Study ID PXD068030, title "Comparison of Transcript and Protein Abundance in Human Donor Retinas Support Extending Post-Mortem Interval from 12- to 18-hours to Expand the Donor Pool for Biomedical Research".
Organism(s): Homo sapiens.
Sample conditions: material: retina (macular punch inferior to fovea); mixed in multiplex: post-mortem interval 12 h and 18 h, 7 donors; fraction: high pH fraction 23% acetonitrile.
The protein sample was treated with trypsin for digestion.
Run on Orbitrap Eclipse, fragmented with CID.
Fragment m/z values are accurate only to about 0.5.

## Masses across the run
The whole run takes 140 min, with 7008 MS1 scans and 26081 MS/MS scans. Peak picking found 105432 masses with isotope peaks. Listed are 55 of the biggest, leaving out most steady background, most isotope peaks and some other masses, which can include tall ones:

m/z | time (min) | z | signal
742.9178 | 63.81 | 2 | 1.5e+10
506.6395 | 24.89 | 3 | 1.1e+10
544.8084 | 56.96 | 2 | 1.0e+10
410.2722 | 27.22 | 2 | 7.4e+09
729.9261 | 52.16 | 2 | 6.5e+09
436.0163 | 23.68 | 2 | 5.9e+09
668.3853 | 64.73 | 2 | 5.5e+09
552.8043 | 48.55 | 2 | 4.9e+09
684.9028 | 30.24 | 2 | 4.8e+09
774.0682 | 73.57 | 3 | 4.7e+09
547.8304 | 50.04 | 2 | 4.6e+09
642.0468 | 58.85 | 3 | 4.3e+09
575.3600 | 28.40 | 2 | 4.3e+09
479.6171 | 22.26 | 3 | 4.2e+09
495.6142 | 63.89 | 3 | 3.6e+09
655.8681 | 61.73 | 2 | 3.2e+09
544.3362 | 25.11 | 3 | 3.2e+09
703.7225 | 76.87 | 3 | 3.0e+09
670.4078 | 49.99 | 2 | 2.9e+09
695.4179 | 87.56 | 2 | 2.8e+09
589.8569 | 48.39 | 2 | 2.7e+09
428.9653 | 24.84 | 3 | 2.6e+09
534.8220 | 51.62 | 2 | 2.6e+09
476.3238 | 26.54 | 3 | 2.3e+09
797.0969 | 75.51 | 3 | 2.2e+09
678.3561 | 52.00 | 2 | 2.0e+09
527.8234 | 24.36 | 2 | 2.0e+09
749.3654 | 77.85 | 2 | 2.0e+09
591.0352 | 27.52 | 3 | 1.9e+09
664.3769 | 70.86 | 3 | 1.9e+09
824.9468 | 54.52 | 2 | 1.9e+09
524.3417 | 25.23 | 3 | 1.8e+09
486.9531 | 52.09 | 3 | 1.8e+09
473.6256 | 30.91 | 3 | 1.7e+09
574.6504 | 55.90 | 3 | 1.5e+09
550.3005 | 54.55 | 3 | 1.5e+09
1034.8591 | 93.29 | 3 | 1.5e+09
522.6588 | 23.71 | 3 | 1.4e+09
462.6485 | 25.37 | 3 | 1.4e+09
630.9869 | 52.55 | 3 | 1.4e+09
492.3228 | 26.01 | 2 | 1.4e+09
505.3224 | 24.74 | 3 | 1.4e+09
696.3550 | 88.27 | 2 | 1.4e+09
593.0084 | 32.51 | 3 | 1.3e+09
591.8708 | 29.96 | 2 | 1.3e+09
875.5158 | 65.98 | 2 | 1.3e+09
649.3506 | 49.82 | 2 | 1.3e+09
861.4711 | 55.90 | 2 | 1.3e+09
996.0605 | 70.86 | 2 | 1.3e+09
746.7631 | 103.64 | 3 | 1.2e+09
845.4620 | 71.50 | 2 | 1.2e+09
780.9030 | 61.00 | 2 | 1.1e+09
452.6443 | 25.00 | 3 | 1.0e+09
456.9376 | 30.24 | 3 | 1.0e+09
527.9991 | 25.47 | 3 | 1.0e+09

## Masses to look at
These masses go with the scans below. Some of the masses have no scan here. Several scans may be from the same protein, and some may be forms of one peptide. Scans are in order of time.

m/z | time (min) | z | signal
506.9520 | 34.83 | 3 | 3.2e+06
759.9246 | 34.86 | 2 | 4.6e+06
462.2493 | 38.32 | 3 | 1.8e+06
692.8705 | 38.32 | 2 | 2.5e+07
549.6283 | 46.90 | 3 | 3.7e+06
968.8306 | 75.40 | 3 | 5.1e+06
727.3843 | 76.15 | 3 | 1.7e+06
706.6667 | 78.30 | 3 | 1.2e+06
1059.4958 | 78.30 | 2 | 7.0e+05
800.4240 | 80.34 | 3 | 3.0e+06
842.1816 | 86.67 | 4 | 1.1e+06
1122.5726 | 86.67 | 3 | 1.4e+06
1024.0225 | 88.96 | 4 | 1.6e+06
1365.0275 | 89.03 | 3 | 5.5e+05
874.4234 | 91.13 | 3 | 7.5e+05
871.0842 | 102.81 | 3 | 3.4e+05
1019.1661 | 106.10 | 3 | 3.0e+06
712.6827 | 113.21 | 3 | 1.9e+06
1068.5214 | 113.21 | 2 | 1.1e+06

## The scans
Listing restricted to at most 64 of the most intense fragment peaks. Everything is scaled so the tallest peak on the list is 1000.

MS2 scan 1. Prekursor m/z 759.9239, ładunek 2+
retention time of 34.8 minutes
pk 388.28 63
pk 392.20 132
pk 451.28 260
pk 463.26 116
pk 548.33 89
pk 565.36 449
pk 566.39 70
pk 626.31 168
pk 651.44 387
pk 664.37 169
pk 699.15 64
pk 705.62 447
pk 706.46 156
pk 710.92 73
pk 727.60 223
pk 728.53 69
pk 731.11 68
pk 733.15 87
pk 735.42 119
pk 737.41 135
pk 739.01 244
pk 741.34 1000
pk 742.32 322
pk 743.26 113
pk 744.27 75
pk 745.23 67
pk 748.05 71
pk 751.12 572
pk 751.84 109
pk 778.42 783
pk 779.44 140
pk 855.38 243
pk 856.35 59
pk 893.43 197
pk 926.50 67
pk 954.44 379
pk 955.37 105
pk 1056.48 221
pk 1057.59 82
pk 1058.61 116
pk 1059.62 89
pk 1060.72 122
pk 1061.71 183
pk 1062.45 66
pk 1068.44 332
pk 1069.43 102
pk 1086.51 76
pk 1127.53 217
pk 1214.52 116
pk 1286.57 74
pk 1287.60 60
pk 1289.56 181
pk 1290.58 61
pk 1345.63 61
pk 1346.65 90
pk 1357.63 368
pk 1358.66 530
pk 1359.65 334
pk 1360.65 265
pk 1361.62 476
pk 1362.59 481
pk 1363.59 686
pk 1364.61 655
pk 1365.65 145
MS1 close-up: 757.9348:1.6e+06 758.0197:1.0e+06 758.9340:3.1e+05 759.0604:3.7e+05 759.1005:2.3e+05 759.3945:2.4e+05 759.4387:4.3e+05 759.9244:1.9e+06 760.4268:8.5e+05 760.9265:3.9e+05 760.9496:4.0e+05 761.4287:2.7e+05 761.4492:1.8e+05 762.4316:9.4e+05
Proposed sequence: (tmtpro)-SAYDNVNK(tmtpro)
Estimated confidence: secure
Ions assigned: 741.34 (b4), 778.42 (y4), 751.12 (parent-H2O^2), 565.36 (y2), 954.44 (b6), 1068.44 (b7), 742.32 (b4 iso1), 451.28 (y1), 855.38 (b5), 1056.48 (y6), 1127.53 (y7), 893.43 (y5), 664.37 (y3), 626.31 (b3), 779.44 (y4 iso1), 392.20 (b1), 463.26 (b2), 955.37 (b6 iso1), 1069.43 (b7 iso1), 548.33 (y2-NH3), 1057.59 (y6 iso1), 566.39 (y2 iso1), 926.50 (a6), 856.35 (b5 iso1)

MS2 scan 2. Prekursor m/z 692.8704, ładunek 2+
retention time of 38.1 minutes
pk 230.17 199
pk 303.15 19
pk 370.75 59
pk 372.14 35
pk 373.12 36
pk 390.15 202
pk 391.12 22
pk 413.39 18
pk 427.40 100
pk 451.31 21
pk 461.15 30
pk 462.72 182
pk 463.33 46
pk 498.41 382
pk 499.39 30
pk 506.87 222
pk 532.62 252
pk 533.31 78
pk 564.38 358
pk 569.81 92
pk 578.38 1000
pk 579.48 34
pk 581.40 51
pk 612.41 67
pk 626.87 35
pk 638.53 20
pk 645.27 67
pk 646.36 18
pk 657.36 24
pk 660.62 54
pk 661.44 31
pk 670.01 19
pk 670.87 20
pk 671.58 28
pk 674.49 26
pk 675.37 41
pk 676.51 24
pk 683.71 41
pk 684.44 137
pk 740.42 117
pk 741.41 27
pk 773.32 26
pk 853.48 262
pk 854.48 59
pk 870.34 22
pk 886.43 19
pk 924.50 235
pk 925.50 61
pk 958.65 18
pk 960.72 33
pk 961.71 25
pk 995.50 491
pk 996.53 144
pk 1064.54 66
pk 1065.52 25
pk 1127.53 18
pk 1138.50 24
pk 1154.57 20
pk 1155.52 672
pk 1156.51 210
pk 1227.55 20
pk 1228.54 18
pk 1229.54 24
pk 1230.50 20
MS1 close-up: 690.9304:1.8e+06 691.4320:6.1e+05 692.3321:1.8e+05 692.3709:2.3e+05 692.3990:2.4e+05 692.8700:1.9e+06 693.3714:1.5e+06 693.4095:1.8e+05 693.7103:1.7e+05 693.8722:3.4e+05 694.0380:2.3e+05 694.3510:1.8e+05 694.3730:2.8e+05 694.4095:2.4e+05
Proposed sequence: (tmtpro)-GHLQIAAC(cam)PN
Estimated confidence: secure
Ions assigned: 578.38 (b8^2), 1155.52 (b8), 995.50 (b7), 498.41 (b7^2), 853.48 (b5), 924.50 (b6), 1156.51 (b8 iso1), 390.15 (y3), 230.17 (y2), 462.72 (b6^2), 996.53 (b7 iso1), 740.42 (b4), 427.40 (b5^2), 645.27 (y6), 612.41 (b3), 925.50 (b6 iso1), 854.48 (b5 iso1), 373.12 (y3-NH3), 372.14 (y3-H2O), 461.15 (y4), 741.41 (b4 iso1), 773.32 (y7), 1138.50 (b8-NH3), 391.12 (y3 iso1), 646.36 (y6 iso1)

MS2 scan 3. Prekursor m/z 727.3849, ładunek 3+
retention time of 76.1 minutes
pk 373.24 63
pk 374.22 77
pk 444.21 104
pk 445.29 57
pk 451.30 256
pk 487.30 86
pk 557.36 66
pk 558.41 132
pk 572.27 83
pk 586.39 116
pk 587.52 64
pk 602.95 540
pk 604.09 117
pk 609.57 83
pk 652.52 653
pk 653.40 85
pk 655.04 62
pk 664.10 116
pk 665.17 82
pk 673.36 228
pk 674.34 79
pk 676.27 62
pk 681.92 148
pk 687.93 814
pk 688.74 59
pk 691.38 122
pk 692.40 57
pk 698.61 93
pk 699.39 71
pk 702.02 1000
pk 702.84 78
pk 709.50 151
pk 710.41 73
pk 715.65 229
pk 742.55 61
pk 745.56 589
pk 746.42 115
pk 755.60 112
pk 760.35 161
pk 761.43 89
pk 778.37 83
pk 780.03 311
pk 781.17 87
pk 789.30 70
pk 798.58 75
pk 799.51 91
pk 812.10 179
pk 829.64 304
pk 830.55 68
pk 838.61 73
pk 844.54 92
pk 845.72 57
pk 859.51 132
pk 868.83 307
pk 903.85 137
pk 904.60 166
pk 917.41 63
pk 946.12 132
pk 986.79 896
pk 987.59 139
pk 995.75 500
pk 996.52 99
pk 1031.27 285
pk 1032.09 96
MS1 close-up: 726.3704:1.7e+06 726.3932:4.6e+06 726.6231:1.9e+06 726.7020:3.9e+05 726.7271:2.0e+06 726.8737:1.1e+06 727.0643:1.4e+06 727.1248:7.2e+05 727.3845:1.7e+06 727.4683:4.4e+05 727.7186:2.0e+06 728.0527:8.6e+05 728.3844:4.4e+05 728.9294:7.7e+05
Proposed sequence: (tmtpro)-EQANAVSEAVVSSVNTVAT
Estimated confidence: uncertain
Ions assigned: 702.02 (b11^2), 986.79 (b17-H2O^2), 652.52 (b10^2), 745.56 (b12^2), 602.95 (b9^2), 995.75 (b17^2), 780.03 (b13-H2O^2), 829.64 (b14-H2O^2), 1031.27 (b18^2), 673.36 (y7-H2O), 760.35 (y8-H2O), 946.12 (b16^2), 691.38 (y7), 586.39 (y6-H2O), 761.43 (y8-H2O iso1), 487.30 (y5-H2O), 778.37 (y8), 838.61 (b14^2), 917.41 (b6), 373.24 (y4-H2O), 692.40 (y7 iso1)

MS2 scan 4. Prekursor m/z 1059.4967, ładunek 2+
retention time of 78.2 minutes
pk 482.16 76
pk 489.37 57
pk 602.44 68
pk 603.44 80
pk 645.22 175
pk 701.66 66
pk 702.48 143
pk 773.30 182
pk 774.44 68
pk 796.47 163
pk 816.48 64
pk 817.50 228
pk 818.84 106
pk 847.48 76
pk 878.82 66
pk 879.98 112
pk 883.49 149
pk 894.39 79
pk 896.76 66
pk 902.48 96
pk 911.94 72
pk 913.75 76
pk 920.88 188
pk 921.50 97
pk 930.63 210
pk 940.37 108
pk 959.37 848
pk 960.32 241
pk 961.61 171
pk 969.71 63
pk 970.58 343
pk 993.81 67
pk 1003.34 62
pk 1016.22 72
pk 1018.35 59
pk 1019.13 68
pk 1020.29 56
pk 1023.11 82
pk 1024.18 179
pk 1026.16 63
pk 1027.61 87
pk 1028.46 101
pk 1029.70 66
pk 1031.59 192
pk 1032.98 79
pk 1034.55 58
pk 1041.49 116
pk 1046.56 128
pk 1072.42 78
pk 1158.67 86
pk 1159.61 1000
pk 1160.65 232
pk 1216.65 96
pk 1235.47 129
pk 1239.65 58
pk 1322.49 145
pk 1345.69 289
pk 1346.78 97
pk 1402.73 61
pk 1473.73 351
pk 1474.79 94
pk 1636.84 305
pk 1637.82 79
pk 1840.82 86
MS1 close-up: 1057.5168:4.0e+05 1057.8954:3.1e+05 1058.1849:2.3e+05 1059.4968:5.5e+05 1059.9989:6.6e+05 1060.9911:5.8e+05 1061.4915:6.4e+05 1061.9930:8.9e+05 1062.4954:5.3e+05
Proposed sequence: (tmtpro)-YTNLSYIGEGAYGM(ox)VC(cam)
Estimated confidence: secure
Ions assigned: 1159.61 (b7), 959.37 (y9), 1473.73 (b11), 1636.84 (b12), 1345.69 (b9), 960.32 (y9 iso1), 1160.65 (b7 iso1), 773.30 (y7), 645.22 (y5), 796.47 (b4), 883.49 (b5), 1322.49 (y12), 1235.47 (y11), 1046.56 (b6), 1028.46 (b6-H2O), 1346.78 (b9 iso1), 1216.65 (b8), 902.48 (y8), 1474.79 (b11 iso1), 1840.82 (b14), 1637.82 (b12 iso1), 1072.42 (y10), 482.16 (y4), 774.44 (y7 iso1), 1402.73 (b10)

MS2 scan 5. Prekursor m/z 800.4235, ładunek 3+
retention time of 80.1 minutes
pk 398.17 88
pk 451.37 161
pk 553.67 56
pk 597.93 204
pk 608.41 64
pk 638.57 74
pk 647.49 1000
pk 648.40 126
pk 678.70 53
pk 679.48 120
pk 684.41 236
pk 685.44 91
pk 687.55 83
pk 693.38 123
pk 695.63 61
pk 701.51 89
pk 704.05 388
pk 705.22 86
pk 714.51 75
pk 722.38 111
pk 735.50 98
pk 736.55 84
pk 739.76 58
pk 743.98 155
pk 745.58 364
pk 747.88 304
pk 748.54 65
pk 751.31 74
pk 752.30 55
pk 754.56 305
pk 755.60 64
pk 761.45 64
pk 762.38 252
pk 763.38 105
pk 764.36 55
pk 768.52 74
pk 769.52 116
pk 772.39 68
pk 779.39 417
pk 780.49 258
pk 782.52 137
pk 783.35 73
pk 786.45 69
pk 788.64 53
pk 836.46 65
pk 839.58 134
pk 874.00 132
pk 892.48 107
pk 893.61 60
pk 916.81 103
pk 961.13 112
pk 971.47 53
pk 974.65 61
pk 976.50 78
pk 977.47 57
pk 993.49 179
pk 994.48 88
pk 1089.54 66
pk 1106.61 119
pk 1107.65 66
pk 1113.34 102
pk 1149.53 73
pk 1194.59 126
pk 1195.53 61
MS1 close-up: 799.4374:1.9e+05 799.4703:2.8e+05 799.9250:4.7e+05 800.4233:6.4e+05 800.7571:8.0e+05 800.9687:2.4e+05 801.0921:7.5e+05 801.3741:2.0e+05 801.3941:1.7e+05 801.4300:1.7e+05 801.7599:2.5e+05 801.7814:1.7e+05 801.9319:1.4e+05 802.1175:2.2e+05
Proposed sequence: (tmtpro)-SYELPDGQVITIGNER(cit)FR
Estimated confidence: probable
Ions assigned: 647.49 (b9^2), 779.39 (y6), 704.05 (b10^2), 745.58 (b11-H2O^2), 754.56 (b11^2), 780.49 (y6 iso1), 762.38 (y6-NH3), 684.41 (b3), 597.93 (b8^2), 993.49 (y8), 839.58 (b13^2), 1194.59 (b8), 1106.61 (y9), 961.13 (b15^2), 722.38 (y5), 892.48 (y7), 763.38 (y6-NH3 iso1), 1113.34 (b17^2), 685.44 (b3 iso1), 994.48 (y8 iso1), 976.50 (y8-NH3), 1089.54 (y9-NH3), 1107.65 (y9 iso1), 608.41 (y4), 761.45 (y6-H2O), 1195.53 (b8 iso1), 893.61 (y7 iso1), 977.47 (y8-NH3 iso1)

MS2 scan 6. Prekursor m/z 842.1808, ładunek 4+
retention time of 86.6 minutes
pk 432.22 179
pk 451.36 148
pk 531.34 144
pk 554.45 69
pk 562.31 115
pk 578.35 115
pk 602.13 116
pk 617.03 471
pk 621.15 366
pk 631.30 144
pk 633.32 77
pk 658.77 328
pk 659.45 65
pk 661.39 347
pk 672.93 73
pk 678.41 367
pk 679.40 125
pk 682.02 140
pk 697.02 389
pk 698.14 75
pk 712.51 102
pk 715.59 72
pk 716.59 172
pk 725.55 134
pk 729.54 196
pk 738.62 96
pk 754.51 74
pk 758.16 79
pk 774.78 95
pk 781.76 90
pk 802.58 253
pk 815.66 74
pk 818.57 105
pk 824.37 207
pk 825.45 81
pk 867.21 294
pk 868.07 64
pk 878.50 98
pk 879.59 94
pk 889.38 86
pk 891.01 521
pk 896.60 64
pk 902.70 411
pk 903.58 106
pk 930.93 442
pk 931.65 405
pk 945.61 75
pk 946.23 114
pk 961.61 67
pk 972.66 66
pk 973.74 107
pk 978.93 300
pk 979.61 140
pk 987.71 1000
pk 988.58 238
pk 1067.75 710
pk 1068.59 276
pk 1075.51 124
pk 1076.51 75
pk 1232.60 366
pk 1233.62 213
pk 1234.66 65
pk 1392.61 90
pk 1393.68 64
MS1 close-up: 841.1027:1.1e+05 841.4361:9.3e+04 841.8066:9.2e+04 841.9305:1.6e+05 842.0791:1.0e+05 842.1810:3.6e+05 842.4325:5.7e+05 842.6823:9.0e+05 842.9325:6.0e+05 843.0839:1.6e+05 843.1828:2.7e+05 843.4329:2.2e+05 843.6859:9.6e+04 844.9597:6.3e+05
Proposed sequence: (tmtpro)-LSHLDYDITLQEAGLC(cam)PQETVFVQER
Estimated confidence: secure
Ions assigned: 987.71 (b15^2), 1067.75 (b16^2), 617.03 (y10^2), 930.93 (b14^2), 902.70 (b13^2), 697.02 (y11^2), 678.41 (y5), 1232.60 (y10), 867.21 (b12^2), 802.58 (b11^2), 1233.62 (y10 iso1), 432.22 (y3), 631.30 (b8^2), 531.34 (y4), 682.02 (b9^2), 679.40 (y5 iso1), 946.23 (y16^2), 878.50 (y7), 738.62 (b10^2), 1392.61 (y11), 781.76 (y13^2), 1393.68 (y11 iso1)

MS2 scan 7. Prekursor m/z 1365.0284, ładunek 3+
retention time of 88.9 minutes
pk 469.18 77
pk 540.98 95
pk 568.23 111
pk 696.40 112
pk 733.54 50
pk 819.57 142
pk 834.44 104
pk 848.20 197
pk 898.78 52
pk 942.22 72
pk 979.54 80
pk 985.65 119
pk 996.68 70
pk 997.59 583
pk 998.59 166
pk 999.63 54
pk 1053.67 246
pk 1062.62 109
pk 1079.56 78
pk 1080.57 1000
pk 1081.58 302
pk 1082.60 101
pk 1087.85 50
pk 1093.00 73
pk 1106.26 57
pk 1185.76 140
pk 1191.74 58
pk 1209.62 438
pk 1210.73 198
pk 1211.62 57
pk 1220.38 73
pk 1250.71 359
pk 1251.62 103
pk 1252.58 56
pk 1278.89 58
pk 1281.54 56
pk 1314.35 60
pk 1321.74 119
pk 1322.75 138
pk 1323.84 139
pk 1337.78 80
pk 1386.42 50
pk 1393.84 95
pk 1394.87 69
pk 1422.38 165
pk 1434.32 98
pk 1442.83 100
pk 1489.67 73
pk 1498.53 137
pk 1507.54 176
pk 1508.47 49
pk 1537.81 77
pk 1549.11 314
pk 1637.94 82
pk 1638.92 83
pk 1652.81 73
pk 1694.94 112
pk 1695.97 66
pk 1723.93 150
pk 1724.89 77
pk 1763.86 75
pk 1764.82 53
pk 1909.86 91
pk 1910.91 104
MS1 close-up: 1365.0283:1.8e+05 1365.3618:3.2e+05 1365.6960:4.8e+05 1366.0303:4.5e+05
Proposed sequence: (tmtpro)-TVLDTYPGVSEADAGETLSSTGPFALEPDATGTSK(tmtpro)
Estimated confidence: secure
Ions assigned: 1080.57 (y8), 997.59 (b6), 1209.62 (y9), 1250.71 (b9), 1549.11 (y29^2), 1081.58 (y8 iso1), 1053.67 (b18-H2O^2), 1210.73 (y9 iso1), 848.20 (y14^2), 1507.54 (b27^2), 998.59 (b6 iso1), 1422.38 (y26^2), 1723.93 (b14), 819.57 (y13^2), 1185.76 (y21^2), 1323.84 (y10 iso1), 1322.75 (y10), 1498.53 (b27-H2O^2), 985.65 (y17^2), 696.40 (y4), 1694.94 (y14), 1062.62 (b18^2 or y8-H2O), 834.44 (b5), 1910.91 (b16 iso1), 1251.62 (b9 iso1), 1442.83 (b26^2), 1393.84 (y11), 540.98 (y8^2), 1909.86 (b16), 1638.92 (y13 iso1), 1637.94 (y13), 979.54 (b6-H2O), 1337.78 (b10), 1724.89 (b14 iso1), 1537.81 (b12), 1763.86 (b15-NH3), 1652.81 (b13), 942.22 (y16^2), 1394.87 (y11 iso1), 1695.97 (y14 iso1), 1314.35 (y24^2), 1278.89 (y23^2), 1106.26 (b19^2), 1764.82 (b15-NH3 iso1), 898.78 (y15^2), 1386.42 (b25^2), 733.54 (b4)

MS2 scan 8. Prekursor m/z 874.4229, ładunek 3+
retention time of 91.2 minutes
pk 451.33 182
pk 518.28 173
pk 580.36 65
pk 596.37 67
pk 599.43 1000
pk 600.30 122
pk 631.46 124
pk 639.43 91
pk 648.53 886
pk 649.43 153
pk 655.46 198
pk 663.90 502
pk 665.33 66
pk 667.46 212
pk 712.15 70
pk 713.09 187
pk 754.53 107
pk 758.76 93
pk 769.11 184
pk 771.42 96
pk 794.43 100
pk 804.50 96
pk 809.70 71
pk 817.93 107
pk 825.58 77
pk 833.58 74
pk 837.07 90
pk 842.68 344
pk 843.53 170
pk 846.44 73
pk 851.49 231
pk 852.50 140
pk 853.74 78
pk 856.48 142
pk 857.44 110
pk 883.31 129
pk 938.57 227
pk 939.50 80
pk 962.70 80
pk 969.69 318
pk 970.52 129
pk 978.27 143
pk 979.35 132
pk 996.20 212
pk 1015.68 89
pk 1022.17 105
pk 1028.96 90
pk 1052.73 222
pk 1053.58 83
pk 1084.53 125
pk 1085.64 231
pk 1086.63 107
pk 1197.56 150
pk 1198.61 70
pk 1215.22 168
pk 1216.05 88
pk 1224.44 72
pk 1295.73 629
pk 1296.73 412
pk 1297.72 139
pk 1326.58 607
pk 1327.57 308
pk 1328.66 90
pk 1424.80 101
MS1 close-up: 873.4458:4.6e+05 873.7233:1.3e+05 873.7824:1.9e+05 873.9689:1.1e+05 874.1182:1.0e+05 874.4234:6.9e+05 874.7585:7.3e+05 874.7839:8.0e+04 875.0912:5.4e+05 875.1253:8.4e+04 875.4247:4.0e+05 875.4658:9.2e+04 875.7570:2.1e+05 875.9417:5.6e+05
Proposed sequence: (tmtpro)-Q(deam)C(cam)C(cam)ESNLEPLFSGYIETLR
Estimated confidence: probable
Alternatives: (tmtpro)-QC(cam)C(cam)ESN(deam)LEPLFSGYIETLR (outside chance)
Too few site-determining ions to place the modification firmly.
Ions assigned (best match): 599.43 (b7^2 or y10^2), 648.53 (y11^2), 1295.73 (y11), 1326.58 (b8), 663.90 (b8^2), 1296.73 (y11 iso1), 842.68 (b11^2), 1327.57 (b8 iso1), 851.49 (y7), 1085.64 (y9), 938.57 (y8), 1052.73 (b15^2), 996.20 (b14^2), 713.09 (y12^2), 769.11 (b10^2), 518.28 (y4), 1215.22 (b18-H2O^2), 1197.56 (b7), 852.50 (y7 iso1), 883.31 (b4), 1084.53 (b6), 631.46 (y5), 1086.63 (y9 iso1), 1424.80 (y12), 794.43 (y6), 939.50 (y8 iso1), 1224.44 (b18^2)

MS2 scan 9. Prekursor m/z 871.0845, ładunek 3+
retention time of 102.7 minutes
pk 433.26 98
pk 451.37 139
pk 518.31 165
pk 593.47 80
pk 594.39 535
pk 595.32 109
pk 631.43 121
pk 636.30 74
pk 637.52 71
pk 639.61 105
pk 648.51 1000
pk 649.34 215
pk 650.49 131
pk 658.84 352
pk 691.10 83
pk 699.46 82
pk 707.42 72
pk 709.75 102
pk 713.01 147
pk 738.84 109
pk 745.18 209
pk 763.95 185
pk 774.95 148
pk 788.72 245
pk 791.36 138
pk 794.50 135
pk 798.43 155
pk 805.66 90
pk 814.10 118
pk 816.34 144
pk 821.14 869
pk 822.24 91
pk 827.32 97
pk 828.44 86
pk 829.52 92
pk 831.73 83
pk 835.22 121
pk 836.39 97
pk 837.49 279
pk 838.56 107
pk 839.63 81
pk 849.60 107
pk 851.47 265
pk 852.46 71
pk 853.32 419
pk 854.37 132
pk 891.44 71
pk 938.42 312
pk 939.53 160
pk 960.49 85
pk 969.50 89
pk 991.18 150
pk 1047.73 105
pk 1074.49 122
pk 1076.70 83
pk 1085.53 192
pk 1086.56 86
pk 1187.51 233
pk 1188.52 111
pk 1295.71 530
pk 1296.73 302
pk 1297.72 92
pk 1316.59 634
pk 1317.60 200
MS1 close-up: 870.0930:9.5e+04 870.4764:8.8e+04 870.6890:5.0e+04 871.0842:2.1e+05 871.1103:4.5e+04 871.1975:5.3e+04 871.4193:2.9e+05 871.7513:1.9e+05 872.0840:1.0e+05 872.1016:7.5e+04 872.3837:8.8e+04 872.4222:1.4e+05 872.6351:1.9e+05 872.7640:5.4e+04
Relative to scan 8, the neutral mass is about 10.02 Da lighter. The peaks in common include scan 8's y5, y6, y7, y8, y9, y11, y11^2 and y12^2. Moved by the same mass, divided by the ion's charge: that scan's b6 to 1074.49, b7 to 1187.51, b8 to 1316.59, b8^2 to 658.84, b10^2 to 763.95.
Proposed sequence: (tmtpro)-QC(cam)C(triox)ESNLEPLFSGYIETLR
Estimated confidence: probable
Ions assigned: 648.51 (y11^2), 1316.59 (b8), 594.39 (b7^2), 1295.71 (y11), 658.84 (b8^2), 938.42 (y8), 1296.73 (y11 iso1), 837.49 (b11^2), 851.47 (y7), 1187.51 (b7), 1317.60 (b8 iso1), 1085.53 (y9), 763.95 (b10^2), 518.31 (y4), 939.53 (y8 iso1), 991.18 (b14^2), 713.01 (y12^2), 794.50 (y6), 1074.49 (b6), 631.43 (y5), 1188.52 (b7 iso1), 1047.73 (b15^2), 433.26 (b1), 1086.56 (y9 iso1), 960.49 (b5), 707.42 (b9^2), 852.46 (y7 iso1)

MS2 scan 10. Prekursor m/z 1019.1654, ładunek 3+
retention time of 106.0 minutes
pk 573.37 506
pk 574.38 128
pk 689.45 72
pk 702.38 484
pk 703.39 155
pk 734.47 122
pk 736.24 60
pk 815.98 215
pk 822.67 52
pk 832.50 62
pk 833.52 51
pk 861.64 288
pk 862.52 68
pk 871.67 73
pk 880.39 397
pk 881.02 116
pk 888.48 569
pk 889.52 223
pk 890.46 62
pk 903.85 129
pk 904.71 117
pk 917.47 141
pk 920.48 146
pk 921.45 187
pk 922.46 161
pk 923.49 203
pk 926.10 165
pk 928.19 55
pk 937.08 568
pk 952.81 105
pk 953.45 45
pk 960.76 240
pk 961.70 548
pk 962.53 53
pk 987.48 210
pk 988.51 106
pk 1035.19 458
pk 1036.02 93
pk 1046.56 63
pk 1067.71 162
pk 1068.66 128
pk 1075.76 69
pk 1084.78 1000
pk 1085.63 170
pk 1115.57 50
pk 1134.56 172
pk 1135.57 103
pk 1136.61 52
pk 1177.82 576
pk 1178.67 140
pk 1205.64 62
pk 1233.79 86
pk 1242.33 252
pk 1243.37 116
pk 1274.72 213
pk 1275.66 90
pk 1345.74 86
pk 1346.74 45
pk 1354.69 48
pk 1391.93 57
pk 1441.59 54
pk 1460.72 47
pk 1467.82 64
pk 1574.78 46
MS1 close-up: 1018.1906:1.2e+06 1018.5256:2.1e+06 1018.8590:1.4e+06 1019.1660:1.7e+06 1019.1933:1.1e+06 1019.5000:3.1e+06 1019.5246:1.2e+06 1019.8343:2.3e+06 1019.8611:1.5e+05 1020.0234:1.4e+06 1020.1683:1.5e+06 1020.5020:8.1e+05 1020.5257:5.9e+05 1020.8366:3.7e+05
Proposed sequence: (tmtpro)-GVDINNEDIADNFEAFVWEPAMVR
Estimated confidence: secure
Ions assigned: 1084.78 (b17^2), 1177.82 (b18^2), 888.48 (y7), 961.70 (b15^2), 573.37 (y5), 702.38 (y6), 1035.19 (b16^2), 861.64 (b13^2), 1242.33 (b19^2), 889.52 (y7 iso1), 1274.72 (b9), 987.48 (y8), 1134.56 (y9), 926.10 (b14^2), 703.39 (y6 iso1), 917.47 (b6), 574.38 (y5 iso1), 988.51 (y8 iso1), 1135.57 (y9 iso1), 1275.66 (b9 iso1), 1345.74 (b10), 689.45 (b4), 1075.76 (b17-H2O^2), 1046.56 (b7), 1205.64 (y10), 1391.93 (b22^2), 1460.72 (b11), 1574.78 (b12), 1346.74 (b10 iso1)

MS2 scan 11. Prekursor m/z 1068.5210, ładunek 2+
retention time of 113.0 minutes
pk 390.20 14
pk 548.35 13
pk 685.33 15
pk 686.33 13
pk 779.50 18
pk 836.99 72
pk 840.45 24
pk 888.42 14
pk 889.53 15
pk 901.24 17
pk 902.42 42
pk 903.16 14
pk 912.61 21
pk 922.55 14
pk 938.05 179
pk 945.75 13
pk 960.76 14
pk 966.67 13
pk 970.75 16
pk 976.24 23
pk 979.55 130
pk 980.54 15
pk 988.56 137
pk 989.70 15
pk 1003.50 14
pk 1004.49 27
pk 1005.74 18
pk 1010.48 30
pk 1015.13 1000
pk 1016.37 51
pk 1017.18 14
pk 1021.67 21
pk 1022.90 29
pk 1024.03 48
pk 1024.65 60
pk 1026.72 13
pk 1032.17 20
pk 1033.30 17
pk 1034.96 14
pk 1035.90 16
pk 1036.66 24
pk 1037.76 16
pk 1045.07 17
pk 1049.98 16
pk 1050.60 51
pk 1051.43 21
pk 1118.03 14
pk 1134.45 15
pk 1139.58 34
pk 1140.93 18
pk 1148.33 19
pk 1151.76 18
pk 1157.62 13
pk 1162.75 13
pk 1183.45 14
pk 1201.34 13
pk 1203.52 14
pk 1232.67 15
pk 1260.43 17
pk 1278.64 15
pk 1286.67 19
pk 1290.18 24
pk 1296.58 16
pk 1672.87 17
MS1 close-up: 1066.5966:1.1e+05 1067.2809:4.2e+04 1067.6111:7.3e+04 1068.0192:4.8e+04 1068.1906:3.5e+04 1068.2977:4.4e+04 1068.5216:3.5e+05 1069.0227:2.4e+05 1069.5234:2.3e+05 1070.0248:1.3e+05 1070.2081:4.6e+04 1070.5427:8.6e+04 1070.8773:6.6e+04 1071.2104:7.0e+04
Proposed sequence: (tmtpro)-LC(cam)YVALDFEQEMATAA
Estimated confidence: probable
Ions assigned: 979.55 (y9-H2O), 1024.65 (b6), 1139.58 (b7), 840.45 (b4), 980.54 (y9-H2O iso1)

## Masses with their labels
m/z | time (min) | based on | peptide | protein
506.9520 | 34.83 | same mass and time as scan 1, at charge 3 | (tmtpro)-SAYDNVNK(tmtpro) | MAPK1
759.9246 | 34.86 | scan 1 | (tmtpro)-SAYDNVNK(tmtpro) | MAPK1
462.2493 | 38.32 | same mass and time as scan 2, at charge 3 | (tmtpro)-GHLQIAAC(cam)PN | SOD2
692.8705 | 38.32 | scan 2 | (tmtpro)-GHLQIAAC(cam)PN | SOD2
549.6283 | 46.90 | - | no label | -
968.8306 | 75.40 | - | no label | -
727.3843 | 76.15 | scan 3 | (tmtpro)-EQANAVSEAVVSSVNTVAT (uncertain) | SNCG, if the peptide is right
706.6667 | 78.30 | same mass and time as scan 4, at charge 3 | (tmtpro)-YTNLSYIGEGAYGM(ox)VC(cam) | MAPK1
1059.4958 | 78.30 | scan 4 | (tmtpro)-YTNLSYIGEGAYGM(ox)VC(cam) | MAPK1
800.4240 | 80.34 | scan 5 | (tmtpro)-SYELPDGQVITIGNER(cit)FR | ACTG1 (or a close relative)
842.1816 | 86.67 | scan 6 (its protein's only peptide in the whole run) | (tmtpro)-LSHLDYDITLQEAGLC(cam)PQETVFVQER | UBXN7 (rests on one peptide)
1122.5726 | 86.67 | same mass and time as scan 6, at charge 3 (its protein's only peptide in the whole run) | (tmtpro)-LSHLDYDITLQEAGLC(cam)PQETVFVQER | UBXN7 (rests on one peptide)
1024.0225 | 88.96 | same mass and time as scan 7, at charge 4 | (tmtpro)-TVLDTYPGVSEADAGETLSSTGPFALEPDATGTSK(tmtpro) | SON
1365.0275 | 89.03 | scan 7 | (tmtpro)-TVLDTYPGVSEADAGETLSSTGPFALEPDATGTSK(tmtpro) | SON
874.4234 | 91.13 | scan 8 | (tmtpro)-Q(deam)C(cam)C(cam)ESNLEPLFSGYIETLR (site uncertain) | -
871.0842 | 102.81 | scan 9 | (tmtpro)-QC(cam)C(triox)ESNLEPLFSGYIETLR | -
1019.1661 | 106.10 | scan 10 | (tmtpro)-GVDINNEDIADNFEAFVWEPAMVR | CCT7
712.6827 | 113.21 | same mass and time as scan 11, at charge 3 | (tmtpro)-LC(cam)YVALDFEQEMATAA | ACTG1 (or a close relative)
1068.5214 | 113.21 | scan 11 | (tmtpro)-LC(cam)YVALDFEQEMATAA | ACTG1 (or a close relative)

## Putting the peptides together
- Scans 1 and 4: 2 peptides of Mitogen-activated protein kinase 1 (MAPK1, P28482). These scans cover residues 25-48 of its 360 residues.
- Scans 5 and 11: 2 peptides of Actin, cytoplasmic 2 (ACTG1, P63261). These scans cover residues 216-231 and 239-256 of its 375 residues. Each could also come from a close relative.